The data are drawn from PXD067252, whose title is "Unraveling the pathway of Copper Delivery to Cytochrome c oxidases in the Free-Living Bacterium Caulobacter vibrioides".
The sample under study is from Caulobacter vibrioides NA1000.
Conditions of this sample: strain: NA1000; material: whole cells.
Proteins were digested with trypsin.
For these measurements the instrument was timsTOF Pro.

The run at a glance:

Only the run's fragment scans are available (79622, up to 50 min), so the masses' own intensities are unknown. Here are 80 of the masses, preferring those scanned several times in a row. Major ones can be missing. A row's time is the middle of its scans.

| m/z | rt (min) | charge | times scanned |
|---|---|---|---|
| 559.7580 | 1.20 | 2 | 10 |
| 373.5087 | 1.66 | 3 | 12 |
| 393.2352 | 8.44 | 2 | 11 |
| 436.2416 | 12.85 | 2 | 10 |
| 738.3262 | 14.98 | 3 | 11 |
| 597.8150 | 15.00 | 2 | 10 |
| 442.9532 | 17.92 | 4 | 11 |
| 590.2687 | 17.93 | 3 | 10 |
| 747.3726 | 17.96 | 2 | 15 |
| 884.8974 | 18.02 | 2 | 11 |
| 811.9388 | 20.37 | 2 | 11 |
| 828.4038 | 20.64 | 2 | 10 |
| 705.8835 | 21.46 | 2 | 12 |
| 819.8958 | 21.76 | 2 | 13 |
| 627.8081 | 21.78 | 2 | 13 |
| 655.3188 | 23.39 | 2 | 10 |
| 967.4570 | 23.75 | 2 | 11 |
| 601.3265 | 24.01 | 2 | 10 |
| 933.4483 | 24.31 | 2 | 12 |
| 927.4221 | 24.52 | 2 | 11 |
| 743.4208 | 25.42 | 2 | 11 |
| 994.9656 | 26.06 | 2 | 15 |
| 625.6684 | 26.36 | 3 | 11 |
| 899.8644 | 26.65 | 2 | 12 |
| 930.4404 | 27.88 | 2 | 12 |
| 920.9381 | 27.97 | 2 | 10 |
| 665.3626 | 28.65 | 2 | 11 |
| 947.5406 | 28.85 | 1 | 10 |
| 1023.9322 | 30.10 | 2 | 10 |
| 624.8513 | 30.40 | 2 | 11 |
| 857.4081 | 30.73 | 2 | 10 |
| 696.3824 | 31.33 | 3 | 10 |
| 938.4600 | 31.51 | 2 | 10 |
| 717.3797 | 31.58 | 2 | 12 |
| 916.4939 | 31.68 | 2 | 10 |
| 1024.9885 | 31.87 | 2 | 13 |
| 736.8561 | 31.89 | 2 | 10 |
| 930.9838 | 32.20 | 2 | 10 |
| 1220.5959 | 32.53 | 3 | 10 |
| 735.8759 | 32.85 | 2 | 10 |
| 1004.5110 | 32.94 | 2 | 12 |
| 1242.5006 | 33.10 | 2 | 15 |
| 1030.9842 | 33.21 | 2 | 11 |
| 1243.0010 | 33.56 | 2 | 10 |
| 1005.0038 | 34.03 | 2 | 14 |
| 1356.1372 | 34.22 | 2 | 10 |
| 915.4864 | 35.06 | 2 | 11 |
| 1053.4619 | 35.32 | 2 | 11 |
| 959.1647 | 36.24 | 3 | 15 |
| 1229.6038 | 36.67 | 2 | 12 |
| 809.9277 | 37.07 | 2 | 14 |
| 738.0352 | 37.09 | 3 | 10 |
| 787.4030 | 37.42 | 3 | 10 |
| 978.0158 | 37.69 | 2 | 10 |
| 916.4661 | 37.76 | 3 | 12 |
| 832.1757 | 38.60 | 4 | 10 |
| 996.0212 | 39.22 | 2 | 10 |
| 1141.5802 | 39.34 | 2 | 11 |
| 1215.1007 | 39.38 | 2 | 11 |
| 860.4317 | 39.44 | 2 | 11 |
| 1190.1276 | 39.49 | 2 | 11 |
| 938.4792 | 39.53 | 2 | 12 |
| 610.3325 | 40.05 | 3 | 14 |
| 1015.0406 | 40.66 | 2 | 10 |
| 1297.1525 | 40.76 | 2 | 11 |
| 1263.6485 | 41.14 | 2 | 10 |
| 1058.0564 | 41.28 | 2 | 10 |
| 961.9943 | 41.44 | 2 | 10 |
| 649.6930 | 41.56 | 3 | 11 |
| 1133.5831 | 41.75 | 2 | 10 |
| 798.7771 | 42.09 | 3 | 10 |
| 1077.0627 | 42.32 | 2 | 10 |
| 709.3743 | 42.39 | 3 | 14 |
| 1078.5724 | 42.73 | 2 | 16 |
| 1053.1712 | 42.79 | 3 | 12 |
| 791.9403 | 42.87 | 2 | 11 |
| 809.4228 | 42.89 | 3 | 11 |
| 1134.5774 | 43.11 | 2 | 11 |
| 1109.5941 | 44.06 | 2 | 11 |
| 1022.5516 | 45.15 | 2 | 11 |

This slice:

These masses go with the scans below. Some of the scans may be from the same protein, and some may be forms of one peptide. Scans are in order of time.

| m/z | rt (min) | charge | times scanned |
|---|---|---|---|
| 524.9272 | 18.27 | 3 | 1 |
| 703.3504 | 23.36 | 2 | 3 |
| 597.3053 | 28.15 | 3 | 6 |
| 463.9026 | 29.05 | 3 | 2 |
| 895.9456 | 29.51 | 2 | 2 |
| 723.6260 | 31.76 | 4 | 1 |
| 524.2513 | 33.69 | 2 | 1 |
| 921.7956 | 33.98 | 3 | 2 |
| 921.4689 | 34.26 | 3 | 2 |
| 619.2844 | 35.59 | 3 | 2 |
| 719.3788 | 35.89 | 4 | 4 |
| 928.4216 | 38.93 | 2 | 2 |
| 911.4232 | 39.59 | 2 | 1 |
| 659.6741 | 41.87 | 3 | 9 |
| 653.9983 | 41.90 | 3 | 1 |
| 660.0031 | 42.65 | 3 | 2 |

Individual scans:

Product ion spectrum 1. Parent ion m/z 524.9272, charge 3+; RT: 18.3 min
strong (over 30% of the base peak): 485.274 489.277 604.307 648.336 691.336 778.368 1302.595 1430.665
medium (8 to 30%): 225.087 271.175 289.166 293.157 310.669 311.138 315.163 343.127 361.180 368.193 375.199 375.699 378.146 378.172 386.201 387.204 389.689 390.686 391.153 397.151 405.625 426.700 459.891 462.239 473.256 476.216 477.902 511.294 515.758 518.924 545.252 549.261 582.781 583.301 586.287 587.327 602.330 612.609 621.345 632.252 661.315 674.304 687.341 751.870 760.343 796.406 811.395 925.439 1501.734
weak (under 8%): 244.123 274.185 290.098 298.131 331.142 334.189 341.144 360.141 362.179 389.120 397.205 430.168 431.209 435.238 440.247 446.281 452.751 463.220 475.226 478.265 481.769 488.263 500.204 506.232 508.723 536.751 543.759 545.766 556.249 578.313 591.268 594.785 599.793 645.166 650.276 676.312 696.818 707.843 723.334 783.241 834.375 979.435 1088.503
Rank 1: AAKDVYFSSDARDK
Confidence in the match: 0.99
From: Chaperonin GroEL (groEL, B8H163)
Identified fragments: 489.277 y4; 604.307 y5; 691.336 y6; 778.368 y7; 389.689 y7++; 925.439 y8; 463.220 y8++; 1088.503 y9; 1302.595 y11; 1501.734 y13; 271.175 b3; 386.201 b4; 485.274 b5; 648.336 b6; 586.287 y5-H2O; 674.304 y6-NH3; 368.193 b4-H2O; 518.924 prec-H2O+++; 290.098 internal SSD; 311.138 internal YF

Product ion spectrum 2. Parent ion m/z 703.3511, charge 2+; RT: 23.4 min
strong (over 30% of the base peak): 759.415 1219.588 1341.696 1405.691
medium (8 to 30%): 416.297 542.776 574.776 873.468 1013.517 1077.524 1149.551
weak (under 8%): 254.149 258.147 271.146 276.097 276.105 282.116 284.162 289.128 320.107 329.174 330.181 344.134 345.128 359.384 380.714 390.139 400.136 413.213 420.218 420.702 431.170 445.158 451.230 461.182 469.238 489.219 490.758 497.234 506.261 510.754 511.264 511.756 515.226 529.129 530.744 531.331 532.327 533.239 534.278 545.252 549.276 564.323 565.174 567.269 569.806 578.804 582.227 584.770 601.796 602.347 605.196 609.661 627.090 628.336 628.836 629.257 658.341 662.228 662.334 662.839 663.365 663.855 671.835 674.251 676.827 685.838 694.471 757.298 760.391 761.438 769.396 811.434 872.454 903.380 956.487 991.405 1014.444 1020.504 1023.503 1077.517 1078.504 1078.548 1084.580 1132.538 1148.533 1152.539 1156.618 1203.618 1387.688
Rank 1: SVAAGM(+15.99)NPMDLKR
Confidence in the match: 0.99
From: Chaperonin GroEL (groEL, B8H163)
Identified fragments: 416.297 y3; 531.331 y4; 759.415 y6; 873.468 y7; 1020.504 y8; 510.754 y8++; 1077.517 y9; 1148.533 y10; 574.776 y10++; 1219.588 y11; 258.147 b3; 533.239 b6; 1013.517 y9-CH4SO; 530.744 y9-NH3++; 601.796 y11-NH3++; 469.238 b6-CH4SO; 515.226 b6-H2O; 1405.691 prec

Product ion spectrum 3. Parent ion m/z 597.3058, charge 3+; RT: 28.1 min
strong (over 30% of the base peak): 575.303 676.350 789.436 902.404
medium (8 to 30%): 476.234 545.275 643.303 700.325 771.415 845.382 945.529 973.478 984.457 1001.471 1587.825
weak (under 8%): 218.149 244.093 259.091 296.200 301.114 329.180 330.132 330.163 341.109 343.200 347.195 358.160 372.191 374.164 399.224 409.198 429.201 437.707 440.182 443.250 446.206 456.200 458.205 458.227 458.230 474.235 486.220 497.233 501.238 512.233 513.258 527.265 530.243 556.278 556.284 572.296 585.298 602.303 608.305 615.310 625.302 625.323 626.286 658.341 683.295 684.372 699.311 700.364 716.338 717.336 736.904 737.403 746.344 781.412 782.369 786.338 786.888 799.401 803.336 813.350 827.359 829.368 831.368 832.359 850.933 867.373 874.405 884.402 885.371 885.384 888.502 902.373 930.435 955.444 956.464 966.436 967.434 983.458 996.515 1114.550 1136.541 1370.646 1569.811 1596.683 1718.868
Rank 1: AMDKVGNEGVITVEEAK
Confidence in the match: 0.99
From: Chaperonin GroEL (groEL, B8H163)
Identified fragments: 218.149 y2; 347.195 y3; 476.234 y4; 575.303 y5; 676.350 y6; 789.436 y7; 888.502 y8; 945.529 y9; 736.904 y14++; 1587.825 y15; 1718.868 y16; 446.206 b4; 545.275 b5; 602.303 b6; 716.338 b7; 845.382 b8; 902.404 b9; 1001.471 b10; 501.238 b10++; 1114.550 b11; 608.305 b12++; 786.888 b15++; 329.180 y3-H2O; 330.163 y3-NH3; 458.227 y4-H2O; 658.341 y6-H2O; 771.415 y7-H2O; 1569.811 y15-H2O; 850.933 y16-H2O++; 527.265 b5-H2O; 699.311 b7-NH3; 884.402 b9-H2O; 885.371 b9-NH3; 983.458 b10-H2O; 984.457 b10-NH3; 874.405 a9; 973.478 a10; 244.093 internal NE; 259.091 internal EE; 301.114 internal GNE; 330.132 internal EEA; 343.200 internal DKV; 358.160 internal VEE; 399.224 internal EGVI; 429.201 internal VEEA; 443.250 internal ITVE; 474.235 internal MDKV; 737.403 y14++ iso1

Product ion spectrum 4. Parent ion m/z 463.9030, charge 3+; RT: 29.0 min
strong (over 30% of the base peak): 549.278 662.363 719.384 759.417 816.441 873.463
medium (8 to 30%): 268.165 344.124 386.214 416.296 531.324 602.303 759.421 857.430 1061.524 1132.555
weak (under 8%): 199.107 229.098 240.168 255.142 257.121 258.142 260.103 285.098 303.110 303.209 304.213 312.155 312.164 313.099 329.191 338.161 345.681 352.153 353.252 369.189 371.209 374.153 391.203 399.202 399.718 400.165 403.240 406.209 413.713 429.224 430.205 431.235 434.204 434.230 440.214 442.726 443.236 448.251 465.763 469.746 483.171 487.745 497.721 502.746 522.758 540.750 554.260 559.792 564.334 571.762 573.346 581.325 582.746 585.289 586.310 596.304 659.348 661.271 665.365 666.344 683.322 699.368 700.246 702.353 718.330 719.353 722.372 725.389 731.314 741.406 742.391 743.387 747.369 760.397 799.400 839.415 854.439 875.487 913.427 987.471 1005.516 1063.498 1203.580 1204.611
Against scan 2, the neutral mass is about 16.00 Da lighter. Shared peaks include that scan's b3, y3, y4, y6 and y7. Moved by the same mass, divided by the ion's charge: scan 2's y8++ to 502.746, y9 to 1061.524, y10 to 1132.555, y11 to 1203.580.
Rank 1: SVAAGMNPMDLKR
Confidence in the match: 0.99
From: Chaperonin GroEL (groEL, B8H163)
Identified fragments: 303.209 y2; 416.296 y3; 531.324 y4; 662.363 y5; 759.417 y6; 873.463 y7; 502.746 y8++; 1061.524 y9; 1132.555 y10; 1203.580 y11; 602.303 y11++; 258.142 b3; 741.406 y6-H2O; 742.391 y6-NH3; 371.209 y6-H2O++; 987.471 y8-NH3; 522.758 y9-NH3++; 260.103 internal AGM; 303.110 internal GMN; 344.124 internal PMD; 400.165 internal GMNP

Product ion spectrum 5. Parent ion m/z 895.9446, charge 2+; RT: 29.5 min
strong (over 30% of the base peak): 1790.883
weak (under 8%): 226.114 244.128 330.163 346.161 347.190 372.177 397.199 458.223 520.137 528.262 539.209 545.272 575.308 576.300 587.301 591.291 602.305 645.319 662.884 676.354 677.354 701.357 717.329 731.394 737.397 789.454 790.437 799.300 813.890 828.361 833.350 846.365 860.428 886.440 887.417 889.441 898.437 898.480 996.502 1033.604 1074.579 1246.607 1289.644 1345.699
Relative to scan 3, this peptide measures about 0.98 Da heavier. The peaks in common include scan 3's b5, b6, y3, y5 and y6. Moved by the same mass, divided by the ion's charge: scan 3's b7 to 717.329, b8 to 846.365, y14++ to 737.397.
Rank 1: AMDKVGN(+0.98)EGVITVEEAK
Confidence in the match: 0.99
From: Chaperonin GroEL (groEL, B8H163)
Identified fragments: 347.190 y3; 575.308 y5; 676.354 y6; 1074.579 y10; 1246.607 y12; 1345.699 y13; 737.397 y14++; 860.428 y16++; 545.272 b5; 602.305 b6; 717.329 b7; 846.365 b8; 330.163 y3-NH3; 458.223 y4-H2O; 828.361 b8-H2O; 813.890 b16-H2O++; 887.417 prec-NH3++; 1790.883 prec

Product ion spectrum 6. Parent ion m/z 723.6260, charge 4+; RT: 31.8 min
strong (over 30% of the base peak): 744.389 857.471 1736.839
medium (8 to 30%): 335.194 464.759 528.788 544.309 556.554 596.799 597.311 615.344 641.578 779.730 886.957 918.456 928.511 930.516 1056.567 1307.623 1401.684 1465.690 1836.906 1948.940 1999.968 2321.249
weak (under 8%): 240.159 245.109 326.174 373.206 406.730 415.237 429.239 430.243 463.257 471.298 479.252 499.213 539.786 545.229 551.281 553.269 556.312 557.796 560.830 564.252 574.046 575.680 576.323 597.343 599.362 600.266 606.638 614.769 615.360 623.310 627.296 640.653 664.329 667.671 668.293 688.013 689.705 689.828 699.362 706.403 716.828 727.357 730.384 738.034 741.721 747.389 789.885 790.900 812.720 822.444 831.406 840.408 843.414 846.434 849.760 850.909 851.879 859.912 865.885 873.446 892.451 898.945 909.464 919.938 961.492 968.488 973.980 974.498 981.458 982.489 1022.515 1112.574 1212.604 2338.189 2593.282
Rank 1: KVTTNAEIAQVGTISAN(+0.98)GDKEVGEM(+15.99)IAK
Confidence in the match: 0.98
From: Chaperonin GroEL (groEL, B8H163)
Identified fragments: 664.329 y6; 892.451 y8; 596.799 y11++; 1307.623 y12; 689.828 y13++; 1465.690 y14; 789.885 y15++; 840.408 y16++; 1736.839 y17; 918.456 y18++; 982.489 y19++; 544.309 b5; 615.344 b6; 744.389 b7; 857.471 b8; 429.239 b8++; 928.511 b9; 464.759 b9++; 1056.567 b10; 528.788 b10++; 1401.684 y14-CH4SO; 831.406 y16-H2O++; 859.912 y17-H2O++; 909.464 y18-H2O++; 973.980 y19-NH3++; 597.343 b6-H2O; 727.357 b7-NH3; 373.206 internal TISA

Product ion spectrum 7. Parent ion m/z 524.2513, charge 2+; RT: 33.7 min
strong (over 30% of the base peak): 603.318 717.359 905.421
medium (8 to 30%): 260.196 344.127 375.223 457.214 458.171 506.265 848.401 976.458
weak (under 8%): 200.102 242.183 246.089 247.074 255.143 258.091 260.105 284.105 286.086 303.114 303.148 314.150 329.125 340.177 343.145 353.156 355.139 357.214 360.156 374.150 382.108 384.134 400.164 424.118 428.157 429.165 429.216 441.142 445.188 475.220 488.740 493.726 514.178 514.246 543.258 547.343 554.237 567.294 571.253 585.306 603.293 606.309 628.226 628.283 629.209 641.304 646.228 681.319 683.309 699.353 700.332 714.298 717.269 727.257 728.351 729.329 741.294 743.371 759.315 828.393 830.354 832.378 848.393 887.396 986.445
Rank 1: AAGMNPMDLK
Confidence in the match: 0.99
From: Chaperonin GroEL (groEL, B8H163)
Identified fragments: 260.196 y2; 375.223 y3; 506.265 y4; 603.318 y5; 717.359 y6; 848.401 y7; 905.421 y8; 976.458 y9; 200.102 b3; 445.188 b5; 357.214 y3-H2O; 585.306 y5-H2O; 699.353 y6-H2O; 700.332 y6-NH3; 428.157 b5-NH3; 246.089 internal MN; 247.074 internal MD; 260.105 internal AGM; 303.114 internal GMN; 343.145 internal MNP; 344.127 internal PMD; 360.156 internal MDL; 374.150 internal AGMN; 400.164 internal GMNP; 457.214 internal PMDL; 458.171 internal NPMD

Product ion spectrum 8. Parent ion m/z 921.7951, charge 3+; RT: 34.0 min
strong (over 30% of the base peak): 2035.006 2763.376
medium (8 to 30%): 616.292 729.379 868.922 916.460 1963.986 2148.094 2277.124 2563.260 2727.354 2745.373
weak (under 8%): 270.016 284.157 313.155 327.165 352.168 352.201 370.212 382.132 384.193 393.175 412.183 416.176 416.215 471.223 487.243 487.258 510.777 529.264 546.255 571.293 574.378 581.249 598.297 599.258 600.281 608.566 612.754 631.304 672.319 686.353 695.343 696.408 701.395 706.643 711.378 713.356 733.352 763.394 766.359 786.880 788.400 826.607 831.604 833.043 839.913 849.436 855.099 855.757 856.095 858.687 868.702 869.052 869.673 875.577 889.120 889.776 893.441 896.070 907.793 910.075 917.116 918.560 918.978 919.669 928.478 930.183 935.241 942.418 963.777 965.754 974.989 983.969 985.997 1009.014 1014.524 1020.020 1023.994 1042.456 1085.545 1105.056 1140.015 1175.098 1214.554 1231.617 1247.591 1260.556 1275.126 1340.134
Rank 1: VTTNAEIAQVGTISAN(+0.98)GDKEVGEM(+15.99)IAK
Confidence in the match: 0.75
From: Chaperonin GroEL (groEL, B8H163), if the peptide is right
Identified fragments: 763.394 y7; 510.777 y9++; 733.352 y14++; 868.922 y17++; 1963.986 y19; 2035.006 y20; 2148.094 y21; 2277.124 y22; 1231.617 y24++; 2563.260 y25; 416.215 b4; 487.258 b5; 616.292 b6; 729.379 b7; 928.478 b9; 1009.014 y20-H2O++; 284.157 b3-H2O; 599.258 b6-NH3; 711.378 b7-H2O; 2763.376 prec; 416.176 internal TNAE

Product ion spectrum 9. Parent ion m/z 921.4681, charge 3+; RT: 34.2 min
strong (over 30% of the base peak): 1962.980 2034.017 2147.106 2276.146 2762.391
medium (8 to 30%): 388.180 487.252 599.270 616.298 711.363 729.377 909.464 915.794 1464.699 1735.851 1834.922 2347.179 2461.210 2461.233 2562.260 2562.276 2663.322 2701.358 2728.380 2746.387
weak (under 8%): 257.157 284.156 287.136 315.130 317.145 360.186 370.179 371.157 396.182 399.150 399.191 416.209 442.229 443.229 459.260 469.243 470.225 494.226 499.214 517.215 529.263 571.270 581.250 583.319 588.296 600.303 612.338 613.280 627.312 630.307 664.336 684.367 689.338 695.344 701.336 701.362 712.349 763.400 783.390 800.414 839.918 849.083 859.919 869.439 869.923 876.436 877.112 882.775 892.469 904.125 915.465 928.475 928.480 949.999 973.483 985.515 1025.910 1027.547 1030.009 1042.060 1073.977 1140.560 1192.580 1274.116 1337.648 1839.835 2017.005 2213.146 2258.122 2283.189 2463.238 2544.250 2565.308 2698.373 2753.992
Rank 1: VTTNAEIAQVGTISANGDKEVGEM(+15.99)IAK
Confidence in the match: 0.99
From: Chaperonin GroEL (groEL, B8H163)
Identified fragments: 664.336 y6; 763.400 y7; 1192.580 y11; 689.338 y13++; 1464.699 y14; 839.918 y16++; 1735.851 y17; 1834.922 y18; 1962.980 y19; 2034.017 y20; 2147.106 y21; 2276.146 y22; 2347.179 y23; 2461.233 y24; 2562.276 y25; 2663.322 y26; 416.209 b4; 487.252 b5; 616.298 b6; 729.377 b7; 800.414 b8; 928.475 b9; 1027.547 b10; 859.919 y17-NH3++; 973.483 y19-NH3++; 2017.005 y20-NH3; 2258.122 y22-H2O; 2283.189 y23-CH4SO; 2544.250 y25-H2O; 399.191 b4-NH3; 469.243 b5-H2O; 470.225 b5-NH3; 599.270 b6-NH3; 711.363 b7-H2O; 712.349 b7-NH3; 783.390 b8-NH3; 459.260 a5; 588.296 a6; 915.465 prec-H2O+++; 915.794 prec-NH3+++; 2762.391 prec; 287.136 internal TNA; 315.130 internal NAE; 317.145 internal TTN; 388.180 internal TTNA; 442.229 internal EIAQ

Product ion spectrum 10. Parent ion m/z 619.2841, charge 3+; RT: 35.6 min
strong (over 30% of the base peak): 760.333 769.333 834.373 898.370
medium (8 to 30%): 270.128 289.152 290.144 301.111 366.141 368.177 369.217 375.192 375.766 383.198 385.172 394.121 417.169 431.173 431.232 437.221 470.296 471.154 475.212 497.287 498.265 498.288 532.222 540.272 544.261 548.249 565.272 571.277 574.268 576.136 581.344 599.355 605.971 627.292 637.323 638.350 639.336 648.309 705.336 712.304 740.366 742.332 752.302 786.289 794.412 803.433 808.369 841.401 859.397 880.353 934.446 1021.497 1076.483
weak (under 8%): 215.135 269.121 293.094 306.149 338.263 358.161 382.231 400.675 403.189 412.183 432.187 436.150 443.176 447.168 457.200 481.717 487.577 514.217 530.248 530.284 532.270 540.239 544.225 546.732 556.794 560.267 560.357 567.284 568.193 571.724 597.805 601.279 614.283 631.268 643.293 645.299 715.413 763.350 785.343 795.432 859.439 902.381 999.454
Rank 1: TAETELDVVEGM(+15.99)QFDR
Confidence in the match: 0.99
From: Chaperonin GroEL (groEL, B8H163)
Identified fragments: 290.144 y2; 437.221 y3; 565.272 y4; 712.304 y5; 769.333 y6; 385.172 y6++; 898.370 y7; 403.189 b4; 532.222 b5; 645.299 b6; 760.333 b7; 859.397 b8; 548.249 y4-NH3; 648.309 y5-CH4SO; 752.302 y6-NH3; 834.373 y7-CH4SO; 880.353 y7-H2O; 540.239 y9-NH3++; 514.217 b5-H2O; 627.292 b6-H2O; 742.332 b7-H2O; 841.401 b8-H2O; 358.161 internal ELD; 431.173 internal AETE

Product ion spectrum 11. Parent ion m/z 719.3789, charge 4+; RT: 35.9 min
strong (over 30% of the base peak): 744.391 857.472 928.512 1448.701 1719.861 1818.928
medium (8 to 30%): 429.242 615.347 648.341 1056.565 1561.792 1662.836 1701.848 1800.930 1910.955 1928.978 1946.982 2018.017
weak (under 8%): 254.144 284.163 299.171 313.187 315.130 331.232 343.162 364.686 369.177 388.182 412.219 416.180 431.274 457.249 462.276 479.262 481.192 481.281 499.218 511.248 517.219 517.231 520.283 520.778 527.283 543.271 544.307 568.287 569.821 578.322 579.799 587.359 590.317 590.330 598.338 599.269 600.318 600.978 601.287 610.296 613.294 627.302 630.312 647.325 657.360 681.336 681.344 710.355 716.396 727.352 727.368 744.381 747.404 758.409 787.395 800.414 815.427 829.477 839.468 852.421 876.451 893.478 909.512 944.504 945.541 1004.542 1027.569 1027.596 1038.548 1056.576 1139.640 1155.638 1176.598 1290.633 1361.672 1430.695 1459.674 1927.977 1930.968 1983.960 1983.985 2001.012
Compared with scan 6, this peptide measures about 16.99 Da lighter. Shared peaks include scan 6's b5, b6, b7, b8, b8++, b9 and b10. Shifted by that mass, divided by the ion's charge: that scan's y12 to 1290.633, y13++ to 681.336, y14 to 1448.701, y17 to 1719.861.
Rank 1: KVTTNAEIAQVGTISANGDKEVGEMIAK
Confidence in the match: 0.99
From: Chaperonin GroEL (groEL, B8H163)
Identified fragments: 331.232 y3; 462.276 y4; 648.341 y6; 747.404 y7; 876.451 y8; 1004.542 y9; 1176.598 y11; 1290.633 y12; 1361.672 y13; 681.336 y13++; 1448.701 y14; 1561.792 y15; 1662.836 y16; 1719.861 y17; 1818.928 y18; 1946.982 y19; 2018.017 y20; 544.307 b5; 615.347 b6; 744.391 b7; 857.472 b8; 429.242 b8++; 928.512 b9; 1056.565 b10; 1155.638 b11; 578.322 b11++; 657.360 b13++; 579.799 y11-H2O++; 1430.695 y14-H2O; 1701.848 y17-H2O; 1800.930 y18-H2O; 1928.978 y19-H2O; 2001.012 y20-NH3; 527.283 b5-NH3; 299.171 b6-H2O++; 727.368 b7-NH3; 839.468 b8-H2O; 1038.548 b10-H2O; 520.283 b10-NH3++; 716.396 a7; 829.477 a8; 313.187 internal IAQ; 315.130 internal NAE; 388.182 internal TTNA; 416.180 internal TNAE

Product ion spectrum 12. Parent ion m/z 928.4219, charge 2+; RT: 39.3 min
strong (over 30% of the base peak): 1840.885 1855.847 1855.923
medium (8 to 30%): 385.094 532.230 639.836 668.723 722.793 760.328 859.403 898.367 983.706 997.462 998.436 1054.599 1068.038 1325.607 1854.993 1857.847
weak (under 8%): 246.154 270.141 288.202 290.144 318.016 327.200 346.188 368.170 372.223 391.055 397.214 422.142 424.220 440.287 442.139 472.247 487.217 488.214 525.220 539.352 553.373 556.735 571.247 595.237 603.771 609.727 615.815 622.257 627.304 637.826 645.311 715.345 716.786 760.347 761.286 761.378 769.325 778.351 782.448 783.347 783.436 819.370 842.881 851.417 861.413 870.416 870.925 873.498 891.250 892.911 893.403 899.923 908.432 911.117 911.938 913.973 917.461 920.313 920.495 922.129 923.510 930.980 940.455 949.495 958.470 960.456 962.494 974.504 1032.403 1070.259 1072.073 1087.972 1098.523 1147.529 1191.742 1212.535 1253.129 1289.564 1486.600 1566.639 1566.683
Same neutral mass as scan 10, in a different charge state, but 4 min later. The peaks in common include scan 10's b5, b6, b7, b8, y2, y6 and y7.
Rank 1: TAETELDVVEGM(+15.99)QFDR
Confidence in the match: 0.90
From: Chaperonin GroEL (groEL, B8H163)
Identified fragments: 290.144 y2; 769.325 y6; 898.367 y7; 532.230 b5; 645.311 b6; 760.328 b7; 859.403 b8; 958.470 b9; 1566.683 b14; 1147.529 y10-CH4SO; 627.304 b6-H2O; 940.455 b9-H2O

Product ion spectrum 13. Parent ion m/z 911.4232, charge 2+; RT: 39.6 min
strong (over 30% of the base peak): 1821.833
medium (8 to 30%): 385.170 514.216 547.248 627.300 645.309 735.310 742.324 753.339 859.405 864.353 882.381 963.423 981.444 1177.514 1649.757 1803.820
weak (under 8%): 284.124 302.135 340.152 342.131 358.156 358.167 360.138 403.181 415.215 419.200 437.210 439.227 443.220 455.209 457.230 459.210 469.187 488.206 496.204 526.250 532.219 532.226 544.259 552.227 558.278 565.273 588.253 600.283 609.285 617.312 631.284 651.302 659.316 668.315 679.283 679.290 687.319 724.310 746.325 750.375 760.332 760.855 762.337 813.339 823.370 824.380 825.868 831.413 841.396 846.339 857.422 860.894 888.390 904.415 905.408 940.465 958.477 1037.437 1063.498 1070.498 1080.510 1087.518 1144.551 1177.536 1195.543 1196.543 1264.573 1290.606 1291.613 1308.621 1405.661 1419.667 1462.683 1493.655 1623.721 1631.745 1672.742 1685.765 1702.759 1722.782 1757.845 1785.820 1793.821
Against scan 10, this peptide measures about 34.00 Da lighter. Recurring here: that scan's b4, y3 and y4.
Rank 1: TAETE(-18.01)LDVVEGMQFDR
Confidence in the match: 0.80
Alternatives: TAETELD(-18.01)VVEGMQFDR, probability 0.05
The doubt is over which residue is modified.
From: Chaperonin GroEL (groEL, B8H163)
Identified fragments, taking the likeliest candidate: 437.210 y3; 565.273 y4; 753.339 y6; 882.381 y7; 981.444 y8; 1080.510 y9; 1195.543 y10; 1308.621 y11; 1419.667 y12; 760.855 y13++; 1649.757 y14; 860.894 y15++; 302.135 b3; 403.181 b4; 514.216 b5; 627.300 b6; 742.324 b7; 841.396 b8; 940.465 b9; 419.200 y3-H2O; 679.290 y5-NH3; 735.310 y6-H2O; 864.353 y7-H2O; 963.423 y8-H2O; 1063.498 y9-NH3; 1177.536 y10-H2O; 1290.606 y11-H2O; 1291.613 y11-NH3; 1631.745 y14-H2O; 1702.759 y15-H2O; 284.124 b3-H2O; 385.170 b4-H2O; 496.204 b5-H2O; 609.285 b6-H2O; 724.310 b7-H2O; 823.370 b8-H2O; 1821.833 prec; 340.152 internal E(-18.01)LD; 342.131 internal ETE(-18.01); 824.380 b8-H2O iso1

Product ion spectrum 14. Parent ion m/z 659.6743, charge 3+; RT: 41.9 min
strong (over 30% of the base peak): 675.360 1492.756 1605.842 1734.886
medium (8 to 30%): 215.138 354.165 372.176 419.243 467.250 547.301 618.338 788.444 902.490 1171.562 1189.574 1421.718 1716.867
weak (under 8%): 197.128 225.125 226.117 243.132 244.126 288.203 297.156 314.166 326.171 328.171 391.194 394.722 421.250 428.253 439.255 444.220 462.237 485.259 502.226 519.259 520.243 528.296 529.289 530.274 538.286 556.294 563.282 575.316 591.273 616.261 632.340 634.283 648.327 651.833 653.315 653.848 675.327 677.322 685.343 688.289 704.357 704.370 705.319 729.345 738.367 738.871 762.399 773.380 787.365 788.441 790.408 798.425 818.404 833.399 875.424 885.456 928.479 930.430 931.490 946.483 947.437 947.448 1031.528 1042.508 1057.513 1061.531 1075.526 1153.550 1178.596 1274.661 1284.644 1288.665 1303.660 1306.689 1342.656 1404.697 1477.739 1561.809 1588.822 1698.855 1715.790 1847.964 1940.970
Rank 1: EIELADKFENLGAQMIR
Confidence in the match: 0.99
From: Chaperonin GroEL (groEL, B8H163)
Identified fragments: 288.203 y2; 419.243 y3; 547.301 y4; 618.338 y5; 675.360 y6; 788.444 y7; 394.722 y7++; 902.490 y8; 1031.528 y9; 1178.596 y10; 1306.689 y11; 653.848 y11++; 1421.718 y12; 1492.756 y13; 1605.842 y14; 1734.886 y15; 1847.964 y16; 243.132 b2; 372.176 b3; 485.259 b4; 556.294 b5; 946.483 b8; 1075.526 b9; 1189.574 b10; 651.833 b11++; 529.289 y4-H2O; 530.274 y4-NH3; 885.456 y8-NH3; 1404.697 y12-NH3; 738.367 y13-NH3++; 1588.822 y14-NH3; 1716.867 y15-H2O; 225.125 b2-H2O; 354.165 b3-H2O; 467.250 b4-H2O; 538.286 b5-H2O; 653.315 b6-H2O; 928.479 b8-H2O; 1057.513 b9-H2O; 1171.562 b10-H2O; 1284.644 b11-H2O; 1342.656 b12-NH3; 215.138 a2; 391.194 internal DKF; 428.253 internal LADK; 462.237 internal ADKF; 520.243 internal DKFE; 738.871 y13-NH3++ iso1

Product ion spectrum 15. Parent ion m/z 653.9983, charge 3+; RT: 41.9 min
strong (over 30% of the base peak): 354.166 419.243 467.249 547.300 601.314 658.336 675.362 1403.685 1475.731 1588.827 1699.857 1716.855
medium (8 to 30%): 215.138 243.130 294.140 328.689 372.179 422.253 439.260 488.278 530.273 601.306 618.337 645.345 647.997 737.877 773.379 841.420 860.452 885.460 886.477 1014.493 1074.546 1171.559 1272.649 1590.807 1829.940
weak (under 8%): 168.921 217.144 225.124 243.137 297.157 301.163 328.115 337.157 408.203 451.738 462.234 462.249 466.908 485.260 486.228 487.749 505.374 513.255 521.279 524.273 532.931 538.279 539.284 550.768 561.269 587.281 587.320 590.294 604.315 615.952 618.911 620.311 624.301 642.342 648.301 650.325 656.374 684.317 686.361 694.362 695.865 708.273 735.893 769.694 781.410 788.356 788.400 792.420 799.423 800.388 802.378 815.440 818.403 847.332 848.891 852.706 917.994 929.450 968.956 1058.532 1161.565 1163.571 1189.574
Rank 1: no confident match

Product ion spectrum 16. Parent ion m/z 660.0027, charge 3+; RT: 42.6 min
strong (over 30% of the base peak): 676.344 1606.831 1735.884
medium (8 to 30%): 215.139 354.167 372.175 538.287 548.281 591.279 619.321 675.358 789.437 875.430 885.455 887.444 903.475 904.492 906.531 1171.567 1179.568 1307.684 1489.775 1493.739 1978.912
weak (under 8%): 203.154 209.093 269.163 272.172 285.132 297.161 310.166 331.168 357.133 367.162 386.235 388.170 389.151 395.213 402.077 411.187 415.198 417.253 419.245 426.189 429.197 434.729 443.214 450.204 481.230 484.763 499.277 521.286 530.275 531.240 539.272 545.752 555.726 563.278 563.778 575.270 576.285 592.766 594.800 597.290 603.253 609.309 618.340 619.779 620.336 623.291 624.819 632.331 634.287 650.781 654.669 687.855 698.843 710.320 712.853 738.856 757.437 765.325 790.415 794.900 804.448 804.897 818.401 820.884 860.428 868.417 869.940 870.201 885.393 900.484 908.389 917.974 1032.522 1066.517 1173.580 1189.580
Compared with scan 14, this peptide measures about 0.99 Da heavier. Shared peaks include scan 14's b3, b10 and y3. Moved by the same mass, divided by the ion's charge: that scan's y4 to 548.281, y5 to 619.321, y6 to 676.344, y7 to 789.437, y7++ to 395.213.
Rank 1: EIELADKFENLGAQ(+0.98)MIR
Confidence in the match: 0.99
From: Chaperonin GroEL (groEL, B8H163)
Identified fragments: 419.245 y3; 548.281 y4; 619.321 y5; 310.166 y5++; 676.344 y6; 789.437 y7; 395.213 y7++; 903.475 y8; 1032.522 y9; 1179.568 y10; 1307.684 y11; 1493.739 y13; 1606.831 y14; 1735.884 y15; 372.175 b3; 1189.580 b10; 530.275 y4-H2O; 738.856 y13-NH3++; 794.900 y14-H2O++; 354.167 b3-H2O; 538.287 b5-H2O; 1171.567 b10-H2O; 215.139 a2; 389.151 internal GAQ(+0.98)M; 429.197 internal ELAD

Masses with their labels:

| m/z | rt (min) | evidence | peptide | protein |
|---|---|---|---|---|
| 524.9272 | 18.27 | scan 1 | AAKDVYFSSDARDK | groEL |
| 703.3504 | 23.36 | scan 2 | SVAAGM(+15.99)NPMDLKR | groEL |
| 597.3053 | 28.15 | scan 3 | AMDKVGNEGVITVEEAK | groEL |
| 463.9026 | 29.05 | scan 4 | SVAAGMNPMDLKR | groEL |
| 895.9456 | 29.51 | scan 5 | AMDKVGN(+0.98)EGVITVEEAK | groEL |
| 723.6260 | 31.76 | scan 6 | KVTTNAEIAQVGTISAN(+0.98)GDKEVGEM(+15.99)IAK | groEL |
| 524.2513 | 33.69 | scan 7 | AAGMNPMDLK | groEL |
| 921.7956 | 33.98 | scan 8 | VTTNAEIAQVGTISAN(+0.98)GDKEVGEM(+15.99)IAK (uncertain) | groEL, if the peptide is right |
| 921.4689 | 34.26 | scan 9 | VTTNAEIAQVGTISANGDKEVGEM(+15.99)IAK | groEL |
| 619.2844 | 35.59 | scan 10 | TAETELDVVEGM(+15.99)QFDR | groEL |
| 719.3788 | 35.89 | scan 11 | KVTTNAEIAQVGTISANGDKEVGEMIAK | groEL |
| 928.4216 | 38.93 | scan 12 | TAETELDVVEGM(+15.99)QFDR | groEL |
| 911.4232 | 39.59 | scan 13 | TAETE(-18.01)LDVVEGMQFDR (site uncertain) | groEL |
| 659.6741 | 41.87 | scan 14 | EIELADKFENLGAQMIR | groEL |
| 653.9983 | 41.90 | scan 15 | no label | - |
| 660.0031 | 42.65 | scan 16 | EIELADKFENLGAQ(+0.98)MIR | groEL |

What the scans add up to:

- Scans 1, 2, 3, 4, 5, 6, 7, 9, 10, 11, 12, 13, 14 and 16: 8 peptides of Chaperonin GroEL (groEL, B8H163). These scans cover residues 2-15, 59-75, 106-118 and 137-197 of its 547 residues. Scan 8 may belong here too.